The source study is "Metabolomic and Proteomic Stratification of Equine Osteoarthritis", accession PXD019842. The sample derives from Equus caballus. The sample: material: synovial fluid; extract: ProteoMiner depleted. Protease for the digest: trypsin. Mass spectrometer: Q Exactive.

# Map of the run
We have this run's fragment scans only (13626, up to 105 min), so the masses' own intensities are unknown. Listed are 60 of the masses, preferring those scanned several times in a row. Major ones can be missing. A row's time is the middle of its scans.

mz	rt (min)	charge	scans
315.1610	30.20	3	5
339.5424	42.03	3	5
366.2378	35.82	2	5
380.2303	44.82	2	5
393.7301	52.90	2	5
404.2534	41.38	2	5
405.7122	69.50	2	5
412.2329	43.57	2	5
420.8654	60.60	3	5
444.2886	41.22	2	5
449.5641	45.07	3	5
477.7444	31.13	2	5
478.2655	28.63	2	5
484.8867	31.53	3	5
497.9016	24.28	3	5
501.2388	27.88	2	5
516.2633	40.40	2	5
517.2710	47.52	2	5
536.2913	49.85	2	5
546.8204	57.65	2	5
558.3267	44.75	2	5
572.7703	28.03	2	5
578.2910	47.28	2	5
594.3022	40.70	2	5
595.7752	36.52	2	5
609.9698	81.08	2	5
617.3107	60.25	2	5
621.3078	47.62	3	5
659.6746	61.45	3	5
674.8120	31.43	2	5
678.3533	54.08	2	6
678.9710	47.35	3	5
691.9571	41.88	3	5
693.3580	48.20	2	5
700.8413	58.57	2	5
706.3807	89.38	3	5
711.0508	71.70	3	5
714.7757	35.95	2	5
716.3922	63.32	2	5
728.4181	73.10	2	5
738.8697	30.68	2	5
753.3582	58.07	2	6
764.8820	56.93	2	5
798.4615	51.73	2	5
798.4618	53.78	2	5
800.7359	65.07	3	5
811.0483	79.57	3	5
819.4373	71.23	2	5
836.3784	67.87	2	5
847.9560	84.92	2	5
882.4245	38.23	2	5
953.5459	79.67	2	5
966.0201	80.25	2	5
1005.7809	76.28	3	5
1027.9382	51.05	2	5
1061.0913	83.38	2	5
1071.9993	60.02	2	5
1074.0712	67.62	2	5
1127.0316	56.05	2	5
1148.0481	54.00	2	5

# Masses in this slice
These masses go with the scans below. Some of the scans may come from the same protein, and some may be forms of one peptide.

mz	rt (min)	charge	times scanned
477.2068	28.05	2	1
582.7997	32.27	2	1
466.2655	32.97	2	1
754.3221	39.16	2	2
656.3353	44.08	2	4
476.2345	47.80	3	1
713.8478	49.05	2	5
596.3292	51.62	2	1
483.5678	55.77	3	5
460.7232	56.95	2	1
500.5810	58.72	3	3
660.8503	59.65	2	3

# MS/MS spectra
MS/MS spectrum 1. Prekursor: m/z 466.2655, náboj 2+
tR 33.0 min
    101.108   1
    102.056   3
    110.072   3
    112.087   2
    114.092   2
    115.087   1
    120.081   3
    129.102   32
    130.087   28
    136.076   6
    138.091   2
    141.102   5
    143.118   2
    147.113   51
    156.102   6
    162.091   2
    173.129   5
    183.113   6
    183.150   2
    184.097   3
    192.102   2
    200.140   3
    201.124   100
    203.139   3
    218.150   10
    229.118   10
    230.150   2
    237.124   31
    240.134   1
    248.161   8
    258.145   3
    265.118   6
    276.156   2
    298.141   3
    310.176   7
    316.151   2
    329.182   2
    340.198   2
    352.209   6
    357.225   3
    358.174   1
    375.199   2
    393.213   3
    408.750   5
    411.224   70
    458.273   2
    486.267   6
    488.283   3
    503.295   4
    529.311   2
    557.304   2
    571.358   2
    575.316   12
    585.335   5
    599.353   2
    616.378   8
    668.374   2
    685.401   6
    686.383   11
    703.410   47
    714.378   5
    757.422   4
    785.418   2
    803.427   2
What each peak is: imm K = 101.108 | imm E = 102.056 | imm R-NH3 = 112.087 | y1-H2O = 129.102 | y1-NH3 = 130.087 | y1 = 147.113 | y2-H2O = 200.140 | a2 = 201.124 | y2 = 218.150 | b2 = 229.118 | b3-H2O = 298.141 | b3 = 316.151 | y3-H2O = 329.182 | y6++ = 352.209 | SLR internal = 357.225 | b7++ = 393.213 | y7++ = 408.750 | b4-H2O = 411.224 | y4-NH3 = 486.267 | y4 = 503.295 | b5 = 585.335 | y5-NH3 = 599.353 | y5 = 616.378 | y6-H2O = 685.401 | y6-NH3 = 686.383 | y6 = 703.410 | b6 = 714.378 | a7 = 757.422 | b7 = 785.418
Ranking:
* DLSLREAK | 99%
Source protein: Afamin (AFM, F7B3I5)

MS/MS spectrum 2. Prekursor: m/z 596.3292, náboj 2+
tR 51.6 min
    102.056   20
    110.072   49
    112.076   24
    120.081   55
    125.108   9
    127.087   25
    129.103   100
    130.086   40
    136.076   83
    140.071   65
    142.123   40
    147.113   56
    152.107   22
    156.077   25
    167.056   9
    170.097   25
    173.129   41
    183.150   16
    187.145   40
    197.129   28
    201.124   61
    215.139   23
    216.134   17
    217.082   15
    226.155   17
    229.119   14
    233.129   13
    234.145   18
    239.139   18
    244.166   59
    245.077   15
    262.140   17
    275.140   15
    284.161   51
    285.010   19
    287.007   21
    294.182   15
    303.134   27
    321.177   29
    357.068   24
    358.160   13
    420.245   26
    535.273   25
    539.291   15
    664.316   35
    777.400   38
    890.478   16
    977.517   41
What each peak is: imm E = 102.056 | y1-H2O = 129.103 | y1-NH3 = 130.086 | y1 = 147.113 | a2 = 187.145 | b2-H2O = 197.129 | b2 = 215.139 | y2-H2O = 216.134 | y2 = 234.145 | b3-H2O = 284.161 | y3 = 321.177 | LED internal = 358.160 | y4 = 420.245 | y5 = 535.273 | y6 = 664.316 | y7 = 777.400 | y8 = 890.478 | y9 = 977.517
Ranking:
* LTSLLEDVSSK | 99%
Source protein: Afamin (AFM, F7B3I5)

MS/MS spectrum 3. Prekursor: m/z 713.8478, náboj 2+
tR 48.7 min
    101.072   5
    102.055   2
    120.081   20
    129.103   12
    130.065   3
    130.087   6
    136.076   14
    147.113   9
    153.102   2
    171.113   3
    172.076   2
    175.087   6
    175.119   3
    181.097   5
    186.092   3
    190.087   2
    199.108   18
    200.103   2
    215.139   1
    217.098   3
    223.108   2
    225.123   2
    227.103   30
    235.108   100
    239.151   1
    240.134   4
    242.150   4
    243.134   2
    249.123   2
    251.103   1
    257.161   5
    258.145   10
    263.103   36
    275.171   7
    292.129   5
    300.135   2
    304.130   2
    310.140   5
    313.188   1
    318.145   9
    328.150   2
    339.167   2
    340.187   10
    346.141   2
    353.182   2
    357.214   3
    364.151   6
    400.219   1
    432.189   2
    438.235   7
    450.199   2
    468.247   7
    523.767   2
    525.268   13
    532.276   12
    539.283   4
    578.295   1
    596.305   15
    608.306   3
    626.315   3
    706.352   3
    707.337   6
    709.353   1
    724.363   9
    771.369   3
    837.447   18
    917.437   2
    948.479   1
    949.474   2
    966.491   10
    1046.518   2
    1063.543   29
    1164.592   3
What each peak is: imm Q = 101.072 | imm E = 102.055 | imm F = 120.081 | y1-H2O = 129.103 | y1-NH3 = 130.087 | imm Y = 136.076 | y1 = 147.113 | TP-CO internal = 171.113 | TP-H2O internal = 181.097 | TP internal = 199.108 | QA internal = 200.103 | EL-CO internal = 215.139 | SY-CO internal = 223.108 | EL-H2O internal = 225.123 | PE internal = 227.103 | a2 = 235.108 | LQ internal = 242.150 | EL internal = 243.134 | FT internal = 249.123 | SY internal = 251.103 | y2-H2O = 257.161 | y2-NH3 = 258.145 | b2 = 263.103 | y2 = 275.171 | YQ internal = 292.129 | TPE-H2O internal = 310.140 | LQA internal = 313.188 | TPE internal = 328.150 | PEL internal = 340.187 | b3-H2O = 346.141 | b3 = 364.151 | LQAS internal = 400.219 | y3 = 438.235 | QASY internal = 450.199 | PELQ internal = 468.247 | y9-NH3++ = 523.767 | y4 = 525.268 | y9++ = 532.276 | PELQA internal = 539.283 | y5-H2O = 578.295 | y5 = 596.305 | PELQAS internal = 626.315 | y6-H2O = 706.352 | y6-NH3 = 707.337 | y6 = 724.363 | y7 = 837.447 | y8-H2O = 948.479 | y8-H2O isotope = 949.474 | y8 = 966.491 | y9-NH3 = 1046.518 | y9 = 1063.543 | y10 = 1164.592
Ranking:
* DFTPELQASYQK | 99%
Source protein: Hemoglobin subunit beta (HBB, P02062) (or a close relative)

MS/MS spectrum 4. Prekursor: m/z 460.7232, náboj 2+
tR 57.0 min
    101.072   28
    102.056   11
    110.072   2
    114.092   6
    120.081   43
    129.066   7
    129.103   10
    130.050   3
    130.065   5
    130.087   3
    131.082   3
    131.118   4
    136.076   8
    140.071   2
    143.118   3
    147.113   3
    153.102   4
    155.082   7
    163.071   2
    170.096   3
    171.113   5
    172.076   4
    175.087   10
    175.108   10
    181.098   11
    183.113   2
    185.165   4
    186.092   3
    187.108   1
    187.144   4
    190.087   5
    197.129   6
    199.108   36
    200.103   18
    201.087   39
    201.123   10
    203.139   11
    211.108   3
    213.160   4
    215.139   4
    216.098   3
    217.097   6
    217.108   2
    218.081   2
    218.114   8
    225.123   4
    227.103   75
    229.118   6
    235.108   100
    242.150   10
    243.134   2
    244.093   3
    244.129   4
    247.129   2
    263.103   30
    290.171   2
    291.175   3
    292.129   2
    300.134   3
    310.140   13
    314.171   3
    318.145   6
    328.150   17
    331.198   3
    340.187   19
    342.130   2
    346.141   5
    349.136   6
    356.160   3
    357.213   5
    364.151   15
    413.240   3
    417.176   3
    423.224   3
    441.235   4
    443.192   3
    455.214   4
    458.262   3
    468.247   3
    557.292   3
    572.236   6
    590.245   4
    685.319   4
Against scan 3, this peptide measures about 506.25 Da lighter. Shared peaks include that scan's b2 and b3. Shifted by that mass: scan 3's y6 to 218.114 (y2 here), y7 to 331.198 (y3 here), y9 to 557.292 (y5 here).
What each peak is: imm Q = 101.072 | imm E = 102.056 | imm F = 120.081 | y2-H2O = 200.103 | y2-NH3 = 201.087 | y2 = 218.114 | a2 = 235.108 | b2 = 263.103 | TPE-H2O internal = 310.140 | y3-NH3 = 314.171 | TPE internal = 328.150 | y3 = 331.198 | PEL internal = 340.187 | b3-H2O = 346.141 | b3 = 364.151 | TPEL internal = 441.235 | b4-H2O = 443.192 | PELQ internal = 468.247 | y5 = 557.292 | b5-H2O = 572.236 | b5 = 590.245 | b6-H2O = 685.319
Ranking:
* DFTPELQA | 90%
Source protein: Hemoglobin subunit beta (HBB, P02062) (or a close relative)

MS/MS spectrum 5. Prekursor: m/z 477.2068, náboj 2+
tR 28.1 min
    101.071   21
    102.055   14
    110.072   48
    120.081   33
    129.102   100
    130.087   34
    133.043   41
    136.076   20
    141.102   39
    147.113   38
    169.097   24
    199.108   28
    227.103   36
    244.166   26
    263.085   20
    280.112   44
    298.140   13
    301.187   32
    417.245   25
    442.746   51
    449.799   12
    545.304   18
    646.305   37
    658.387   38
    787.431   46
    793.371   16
What each peak is: imm E = 102.055 | imm F = 120.081 | y1-H2O = 129.102 | y1-NH3 = 130.087 | a1 = 133.043 | y1 = 147.113 | y2 = 244.166 | a2 = 280.112 | y3 = 301.187 | y6 = 646.305 | y7 = 793.371
Ranking:
* C(cam)FSEEGPK | 99%
Source protein: Afamin (AFM, F7B3I5)

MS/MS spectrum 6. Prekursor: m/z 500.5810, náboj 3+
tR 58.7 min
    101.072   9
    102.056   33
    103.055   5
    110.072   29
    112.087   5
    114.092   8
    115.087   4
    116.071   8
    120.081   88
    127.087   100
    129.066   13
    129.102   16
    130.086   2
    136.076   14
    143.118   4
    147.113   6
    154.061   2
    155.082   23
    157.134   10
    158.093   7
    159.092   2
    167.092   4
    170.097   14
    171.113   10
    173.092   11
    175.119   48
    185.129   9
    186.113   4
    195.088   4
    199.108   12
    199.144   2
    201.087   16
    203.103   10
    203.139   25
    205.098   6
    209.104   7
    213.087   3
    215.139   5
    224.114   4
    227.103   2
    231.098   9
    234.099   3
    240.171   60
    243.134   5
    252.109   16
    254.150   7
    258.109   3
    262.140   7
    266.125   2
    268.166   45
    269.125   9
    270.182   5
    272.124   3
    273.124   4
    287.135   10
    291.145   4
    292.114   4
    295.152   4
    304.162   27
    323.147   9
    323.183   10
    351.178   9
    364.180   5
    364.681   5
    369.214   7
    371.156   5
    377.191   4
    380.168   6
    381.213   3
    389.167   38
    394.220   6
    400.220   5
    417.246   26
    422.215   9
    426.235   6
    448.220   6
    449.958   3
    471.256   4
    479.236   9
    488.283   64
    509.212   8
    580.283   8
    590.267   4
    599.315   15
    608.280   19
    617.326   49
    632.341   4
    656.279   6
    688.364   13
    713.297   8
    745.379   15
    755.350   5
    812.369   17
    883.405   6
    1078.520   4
What each peak is: AG-CO internal = 101.072 | imm E = 102.056 | imm H = 110.072 | imm R-NH3 = 112.087 | imm F = 120.081 | AG internal = 129.066 | a2 = 129.102 | AL-CO internal = 157.134 | y1-NH3 = 158.093 | GH-CO internal = 167.092 | AE-CO internal = 173.092 | y1 = 175.119 | AL internal = 185.129 | GH internal = 195.088 | AE internal = 201.087 | FG internal = 205.098 | HA internal = 209.104 | LE-CO internal = 215.139 | LE internal = 243.134 | GGH internal = 252.109 | AGE internal = 258.109 | GHA internal = 266.125 | AEA internal = 272.124 | y2-NH3 = 287.135 | y2 = 304.162 | GGHA internal = 323.147 | a4 = 323.183 | b4 = 351.178 | y7-NH3++ = 364.681 | a5 = 394.220 | y3-NH3 = 400.220 | y3 = 417.246 | b5 = 422.215 | y4-NH3 = 471.256 | b6 = 479.236 | y4 = 488.283 | a7 = 580.283 | b7-H2O = 590.267 | y5-H2O = 599.315 | b7 = 608.280 | y5 = 617.326 | y6 = 688.364 | y7 = 745.379 | b8 = 755.350 | b9 = 812.369 | b10 = 883.405 | y10 = 1078.520
Ranking:
* VGGHAGEFGAEALER | 99%
Source protein: a variant or close relative of Hemoglobin subunit alpha (HBA, P01958)

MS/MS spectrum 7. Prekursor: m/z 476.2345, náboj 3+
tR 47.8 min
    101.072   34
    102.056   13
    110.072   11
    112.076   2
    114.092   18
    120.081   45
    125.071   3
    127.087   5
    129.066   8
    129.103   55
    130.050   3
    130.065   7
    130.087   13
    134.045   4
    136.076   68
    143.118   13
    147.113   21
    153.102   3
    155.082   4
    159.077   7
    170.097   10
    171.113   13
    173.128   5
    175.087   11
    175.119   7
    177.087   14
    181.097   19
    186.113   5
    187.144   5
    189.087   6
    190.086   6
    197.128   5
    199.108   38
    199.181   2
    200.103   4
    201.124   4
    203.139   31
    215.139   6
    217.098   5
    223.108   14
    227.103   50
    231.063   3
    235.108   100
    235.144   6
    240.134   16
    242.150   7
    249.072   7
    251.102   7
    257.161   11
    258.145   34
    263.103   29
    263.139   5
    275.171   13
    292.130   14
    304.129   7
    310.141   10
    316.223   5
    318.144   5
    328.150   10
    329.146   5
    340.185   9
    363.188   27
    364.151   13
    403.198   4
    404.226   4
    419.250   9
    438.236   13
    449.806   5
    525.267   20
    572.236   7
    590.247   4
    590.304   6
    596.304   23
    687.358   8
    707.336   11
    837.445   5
The same neutral mass as scan 3, in a different charge state. Shared peaks include scan 3's b2, b3, y1, y2, y3, y4, y5 and y7.
What each peak is: imm Q = 101.072 | imm E = 102.056 | imm F = 120.081 | y1-H2O = 129.103 | y1-NH3 = 130.087 | imm Y = 136.076 | y1 = 147.113 | AS internal = 159.077 | TP-CO internal = 171.113 | TP-H2O internal = 181.097 | TP internal = 199.108 | QA internal = 200.103 | SY-CO internal = 223.108 | PE internal = 227.103 | a2 = 235.108 | LQ internal = 242.150 | SY internal = 251.102 | y2-H2O = 257.161 | y2-NH3 = 258.145 | b2 = 263.103 | y4++ = 263.139 | y2 = 275.171 | YQ internal = 292.130 | TPE-H2O internal = 310.141 | TPE internal = 328.150 | PEL internal = 340.185 | b3 = 364.151 | y3 = 438.236 | y4 = 525.267 | b5-H2O = 572.236 | b5 = 590.247 | y5 = 596.304 | y6-NH3 = 707.336 | y7 = 837.445
Ranking:
* DFTPELQASYQK | 99%
Source protein: Hemoglobin subunit beta (HBB, P02062) (or a close relative)

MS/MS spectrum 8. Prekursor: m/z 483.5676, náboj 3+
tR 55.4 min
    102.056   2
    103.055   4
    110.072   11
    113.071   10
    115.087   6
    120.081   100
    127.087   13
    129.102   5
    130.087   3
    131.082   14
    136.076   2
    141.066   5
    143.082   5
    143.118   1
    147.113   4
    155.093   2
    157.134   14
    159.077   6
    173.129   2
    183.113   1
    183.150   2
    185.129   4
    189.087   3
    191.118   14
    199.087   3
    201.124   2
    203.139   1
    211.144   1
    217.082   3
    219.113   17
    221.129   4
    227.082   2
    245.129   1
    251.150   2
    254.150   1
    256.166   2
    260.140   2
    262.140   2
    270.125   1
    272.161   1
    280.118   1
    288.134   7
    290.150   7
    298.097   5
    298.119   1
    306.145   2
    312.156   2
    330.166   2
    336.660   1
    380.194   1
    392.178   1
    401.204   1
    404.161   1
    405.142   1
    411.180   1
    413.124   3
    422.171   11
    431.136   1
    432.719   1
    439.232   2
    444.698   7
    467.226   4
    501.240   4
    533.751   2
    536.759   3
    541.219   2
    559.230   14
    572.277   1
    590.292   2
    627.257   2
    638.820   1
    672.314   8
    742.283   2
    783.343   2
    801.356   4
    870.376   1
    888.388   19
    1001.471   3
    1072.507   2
What each peak is: imm E = 102.056 | imm H = 110.072 | AA-CO internal = 115.087 | imm F = 120.081 | y1-H2O = 129.102 | y1-NH3 = 130.087 | a2 = 131.082 | b2-H2O = 141.066 | AA internal = 143.082 | y1 = 147.113 | AL-CO internal = 157.134 | b2 = 159.077 | LS-CO internal = 173.129 | LS-H2O internal = 183.113 | AL internal = 185.129 | SE-CO internal = 189.087 | FA-CO internal = 191.118 | LS internal = 201.124 | SE internal = 217.082 | FA internal = 219.113 | LH internal = 251.150 | ALS-H2O internal = 254.150 | AAL internal = 256.166 | y2 = 262.140 | ALS internal = 272.161 | y4++ = 280.118 | b3-H2O = 288.134 | FAA internal = 290.150 | HC(cam) internal = 298.097 | b3 = 306.145 | LSE-H2O internal = 312.156 | LSE internal = 330.166 | y5++ = 336.660 | ELH internal = 380.194 | y6-H2O++ = 392.178 | ALSE internal = 401.204 | y3-H2O = 404.161 | y3-NH3 = 405.142 | LHC(cam) internal = 411.180 | HC(cam)D internal = 413.124 | y3 = 422.171 | y7++ = 444.698 | SELH internal = 467.226 | y8++ = 501.240 | y9++ = 536.759 | y4-H2O = 541.219 | y4 = 559.230 | y10++ = 572.277 | y5 = 672.314 | y6-H2O = 783.343 | y6 = 801.356 | y7-H2O = 870.376 | y7 = 888.388 | y8 = 1001.471 | y9 = 1072.507
Ranking:
* GTFAALSELHC(cam)DK | 99%
Source protein: Hemoglobin subunit beta (HBB, P02062) (or a close relative)

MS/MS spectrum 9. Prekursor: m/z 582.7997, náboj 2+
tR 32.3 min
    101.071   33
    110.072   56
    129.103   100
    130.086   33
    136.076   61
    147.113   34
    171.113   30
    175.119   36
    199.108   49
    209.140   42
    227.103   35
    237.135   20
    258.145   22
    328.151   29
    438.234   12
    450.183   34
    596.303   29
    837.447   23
Compared with scan 3, this peptide measures about 262.10 Da lighter. Recurring here: that scan's y1, y3, y5 and y7.
What each peak is: imm Q = 101.071 | y1-H2O = 129.103 | y1-NH3 = 130.086 | imm Y = 136.076 | y1 = 147.113 | a2 = 171.113 | b2 = 199.108 | PE internal = 227.103 | y2-NH3 = 258.145 | b3 = 328.151 | y3 = 438.234 | y5 = 596.303 | y7 = 837.447
Ranking:
* TPELQASYQK | 99%
Source protein: Hemoglobin subunit beta (HBB, P02062) (or a close relative)

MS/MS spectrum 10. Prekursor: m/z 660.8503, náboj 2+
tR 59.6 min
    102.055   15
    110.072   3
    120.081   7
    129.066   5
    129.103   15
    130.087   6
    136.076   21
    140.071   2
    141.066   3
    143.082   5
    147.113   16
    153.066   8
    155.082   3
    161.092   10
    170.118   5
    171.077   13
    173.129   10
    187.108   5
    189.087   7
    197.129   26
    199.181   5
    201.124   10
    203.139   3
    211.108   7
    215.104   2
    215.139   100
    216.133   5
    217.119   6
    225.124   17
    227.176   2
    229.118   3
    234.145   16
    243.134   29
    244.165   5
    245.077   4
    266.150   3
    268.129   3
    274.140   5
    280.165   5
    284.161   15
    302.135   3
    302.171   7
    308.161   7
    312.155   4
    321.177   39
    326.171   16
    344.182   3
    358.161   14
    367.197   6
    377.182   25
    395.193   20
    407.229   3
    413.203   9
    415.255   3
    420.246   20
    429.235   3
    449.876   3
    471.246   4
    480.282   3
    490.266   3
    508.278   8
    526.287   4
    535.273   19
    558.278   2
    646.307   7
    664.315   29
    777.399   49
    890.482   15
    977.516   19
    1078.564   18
Compared with scan 2, this peptide measures about 129.04 Da heavier. The peaks in common include scan 2's y2, y3, y4, y5, y6, y7, y8 and y9. Shifted by that mass: scan 2's b2 to 344.182 (b3 here).
What each peak is: a1 = 102.055 | y1-H2O = 129.103 | y1-NH3 = 130.087 | y1 = 147.113 | TS-CO internal = 161.092 | TS-H2O internal = 171.077 | SL-CO internal = 173.129 | VS internal = 187.108 | TS internal = 189.087 | LL-CO internal = 199.181 | SL internal = 201.124 | DV internal = 215.104 | a2 = 215.139 | y2-H2O = 216.133 | y2-NH3 = 217.119 | b2-H2O = 225.124 | LL internal = 227.176 | y2 = 234.145 | b2 = 243.134 | ED internal = 245.077 | VSS internal = 274.140 | LTS-H2O internal = 284.161 | DVS internal = 302.135 | LTS internal = 302.171 | y3 = 321.177 | b3-H2O = 326.171 | b3 = 344.182 | LED internal = 358.161 | b4-H2O = 413.203 | LTSL internal = 415.255 | y4 = 420.246 | LLED internal = 471.246 | b5-H2O = 526.287 | y5 = 535.273 | y6-H2O = 646.307 | y6 = 664.315 | y7 = 777.399 | y8 = 890.482 | y9 = 977.516 | y10 = 1078.564
Ranking:
* ELTSLLEDVSSK | 99%
Source protein: Afamin (AFM, F7B3I5)

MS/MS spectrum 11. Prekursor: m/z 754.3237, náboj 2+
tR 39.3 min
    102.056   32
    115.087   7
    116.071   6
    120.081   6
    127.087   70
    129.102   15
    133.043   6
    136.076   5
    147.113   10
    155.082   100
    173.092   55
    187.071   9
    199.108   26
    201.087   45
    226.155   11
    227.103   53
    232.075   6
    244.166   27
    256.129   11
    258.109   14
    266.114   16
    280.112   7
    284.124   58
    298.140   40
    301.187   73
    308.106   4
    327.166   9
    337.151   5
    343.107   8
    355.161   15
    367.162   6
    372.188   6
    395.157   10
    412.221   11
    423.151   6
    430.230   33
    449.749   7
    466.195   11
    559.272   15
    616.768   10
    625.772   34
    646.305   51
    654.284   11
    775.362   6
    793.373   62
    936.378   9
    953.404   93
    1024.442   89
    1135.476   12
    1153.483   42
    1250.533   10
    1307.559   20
Relative to scan 5, the neutral mass is about 554.23 Da heavier. The peaks in common include that scan's y1, y2, y3, y6 and y7.
What each peak is: imm E = 102.056 | imm F = 120.081 | GP-CO internal = 127.087 | y1-H2O = 129.102 | imm C(cam) = 133.043 | y1 = 147.113 | GP internal = 155.082 | a2 = 173.092 | EG internal = 187.071 | PE-CO internal = 199.108 | b2 = 201.087 | y2-H2O = 226.155 | PE internal = 227.103 | AC(cam) internal = 232.075 | y2 = 244.166 | b3 = 258.109 | EGP-H2O internal = 266.114 | C(cam)F-CO internal = 280.112 | EGP internal = 284.124 | PEA internal = 298.140 | y3 = 301.187 | C(cam)F internal = 308.106 | a4 = 327.166 | b4-H2O = 337.151 | b4 = 355.161 | y4-H2O = 412.221 | y4 = 430.230 | b5-H2O = 466.195 | y5 = 559.272 | y11-H2O++ = 616.768 | y11++ = 625.772 | y6 = 646.305 | y12++ = 654.284 | y7-H2O = 775.362 | y7 = 793.373 | y8-NH3 = 936.378 | y8 = 953.404 | y9 = 1024.442 | y10-H2O = 1135.476 | y10 = 1153.483 | y11 = 1250.533 | y12 = 1307.559
Ranking:
* AEGPEAC(cam)FSEEGPK | 99%
Source protein: Afamin (AFM, F7B3I5)

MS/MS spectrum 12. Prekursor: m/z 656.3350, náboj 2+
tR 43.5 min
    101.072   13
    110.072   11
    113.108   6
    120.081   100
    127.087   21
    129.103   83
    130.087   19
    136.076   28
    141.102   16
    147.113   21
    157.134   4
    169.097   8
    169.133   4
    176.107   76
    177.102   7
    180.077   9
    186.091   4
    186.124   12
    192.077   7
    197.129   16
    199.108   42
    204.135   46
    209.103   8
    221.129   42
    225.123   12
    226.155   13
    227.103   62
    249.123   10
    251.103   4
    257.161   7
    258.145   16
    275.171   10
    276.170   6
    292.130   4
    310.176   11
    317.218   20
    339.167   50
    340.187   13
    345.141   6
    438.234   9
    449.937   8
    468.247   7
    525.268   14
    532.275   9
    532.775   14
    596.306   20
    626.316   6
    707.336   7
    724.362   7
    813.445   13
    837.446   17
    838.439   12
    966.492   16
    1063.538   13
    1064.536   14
Relative to scan 3, the neutral mass is about 115.03 Da lighter. Recurring here: scan 3's y3, y4, y5, y6, y7, y8, y9 and y9++. Moved by the same mass: scan 3's b3 to 249.123 (b2 here).
What each peak is: imm Q = 101.072 | imm F = 120.081 | y1-H2O = 129.103 | y1-NH3 = 130.087 | imm Y = 136.076 | y1 = 147.113 | a2 = 221.129 | b2 = 249.123 | y2-H2O = 257.161 | y2-NH3 = 258.145 | y2 = 275.171 | PEL internal = 340.187 | y3 = 438.234 | PELQ internal = 468.247 | y4 = 525.268 | y9++ = 532.275 | y5 = 596.306 | PELQAS internal = 626.316 | y6-NH3 = 707.336 | y6 = 724.362 | y7 = 837.446 | y8 = 966.492 | y9 = 1063.538 | y9 isotope = 1064.536
Ranking:
* FTPELQASYQK | 99%
Source protein: Hemoglobin subunit beta (HBB, P02062) (or a close relative)

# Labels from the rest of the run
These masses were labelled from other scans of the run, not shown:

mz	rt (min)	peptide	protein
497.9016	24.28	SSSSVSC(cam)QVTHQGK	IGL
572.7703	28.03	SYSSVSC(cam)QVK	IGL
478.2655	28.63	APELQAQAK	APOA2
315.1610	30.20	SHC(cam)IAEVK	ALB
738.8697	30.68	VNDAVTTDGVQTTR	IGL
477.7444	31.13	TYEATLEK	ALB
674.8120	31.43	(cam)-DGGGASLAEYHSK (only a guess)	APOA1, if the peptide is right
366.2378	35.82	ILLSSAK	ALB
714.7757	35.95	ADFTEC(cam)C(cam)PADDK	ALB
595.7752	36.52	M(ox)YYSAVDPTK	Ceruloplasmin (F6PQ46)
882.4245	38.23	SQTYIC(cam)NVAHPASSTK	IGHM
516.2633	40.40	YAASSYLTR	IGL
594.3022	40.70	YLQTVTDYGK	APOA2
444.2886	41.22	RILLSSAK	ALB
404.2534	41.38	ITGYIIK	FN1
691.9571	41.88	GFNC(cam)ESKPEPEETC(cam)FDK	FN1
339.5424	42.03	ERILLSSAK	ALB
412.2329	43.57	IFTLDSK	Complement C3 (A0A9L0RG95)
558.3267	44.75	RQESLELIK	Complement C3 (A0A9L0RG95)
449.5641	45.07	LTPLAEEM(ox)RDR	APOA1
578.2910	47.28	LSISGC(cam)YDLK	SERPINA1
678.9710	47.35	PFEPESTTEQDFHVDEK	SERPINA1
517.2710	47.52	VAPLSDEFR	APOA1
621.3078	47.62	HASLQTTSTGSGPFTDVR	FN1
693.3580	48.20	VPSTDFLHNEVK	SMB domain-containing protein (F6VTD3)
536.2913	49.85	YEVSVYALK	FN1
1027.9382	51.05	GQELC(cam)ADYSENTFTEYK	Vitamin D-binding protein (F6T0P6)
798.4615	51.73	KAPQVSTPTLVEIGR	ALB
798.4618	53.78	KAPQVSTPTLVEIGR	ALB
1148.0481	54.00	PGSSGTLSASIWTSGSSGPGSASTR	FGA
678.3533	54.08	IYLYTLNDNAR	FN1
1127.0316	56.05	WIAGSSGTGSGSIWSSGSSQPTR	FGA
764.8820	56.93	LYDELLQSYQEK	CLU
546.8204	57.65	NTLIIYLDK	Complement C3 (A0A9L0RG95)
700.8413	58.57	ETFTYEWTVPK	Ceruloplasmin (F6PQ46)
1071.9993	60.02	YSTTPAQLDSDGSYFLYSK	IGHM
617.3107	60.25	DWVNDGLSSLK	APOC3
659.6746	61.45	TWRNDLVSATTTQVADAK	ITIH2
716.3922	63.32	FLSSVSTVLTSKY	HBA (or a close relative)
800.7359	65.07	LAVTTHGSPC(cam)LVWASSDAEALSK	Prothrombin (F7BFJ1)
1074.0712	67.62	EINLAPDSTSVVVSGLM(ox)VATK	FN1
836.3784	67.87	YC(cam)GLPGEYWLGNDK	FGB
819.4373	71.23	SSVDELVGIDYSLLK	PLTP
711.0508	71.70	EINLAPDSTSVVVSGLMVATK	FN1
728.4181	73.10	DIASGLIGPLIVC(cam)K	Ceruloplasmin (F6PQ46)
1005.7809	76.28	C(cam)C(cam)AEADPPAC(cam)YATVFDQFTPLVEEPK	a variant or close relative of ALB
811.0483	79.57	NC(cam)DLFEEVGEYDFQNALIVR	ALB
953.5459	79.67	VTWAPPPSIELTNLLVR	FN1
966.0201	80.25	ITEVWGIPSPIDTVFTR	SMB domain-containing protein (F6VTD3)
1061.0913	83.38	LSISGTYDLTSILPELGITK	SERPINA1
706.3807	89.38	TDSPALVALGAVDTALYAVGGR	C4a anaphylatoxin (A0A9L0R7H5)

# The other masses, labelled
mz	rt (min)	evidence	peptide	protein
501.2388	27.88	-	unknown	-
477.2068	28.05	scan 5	C(cam)FSEEGPK	AFM
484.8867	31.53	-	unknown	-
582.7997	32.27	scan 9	TPELQASYQK	HBB (or a close relative)
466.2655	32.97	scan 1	DLSLREAK	AFM
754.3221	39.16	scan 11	AEGPEAC(cam)FSEEGPK	AFM
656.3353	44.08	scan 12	FTPELQASYQK	HBB (or a close relative)
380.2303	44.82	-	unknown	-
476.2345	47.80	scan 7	DFTPELQASYQK	HBB (or a close relative)
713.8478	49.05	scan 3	DFTPELQASYQK	HBB (or a close relative)
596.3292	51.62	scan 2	LTSLLEDVSSK	AFM
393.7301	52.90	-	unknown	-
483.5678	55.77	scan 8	GTFAALSELHC(cam)DK	HBB (or a close relative)
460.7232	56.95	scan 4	DFTPELQA	HBB (or a close relative)
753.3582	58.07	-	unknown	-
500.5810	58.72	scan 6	VGGHAGEFGAEALER	a variant or close relative of HBA
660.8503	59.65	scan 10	ELTSLLEDVSSK	AFM
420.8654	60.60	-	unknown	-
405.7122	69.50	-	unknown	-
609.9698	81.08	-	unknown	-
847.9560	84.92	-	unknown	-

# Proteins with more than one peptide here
- Scans 1, 2, 5, 10 and 11: 5 peptides of Afamin (AFM, F7B3I5). These scans cover residues 254-265, 325-332 and 583-596 of its 604 residues.
- Scans 3, 4, 7, 8, 9 and 12: 5 peptides of Hemoglobin subunit beta (HBB, P02062). These scans cover residues 83-95 and 121-132 of its 146 residues.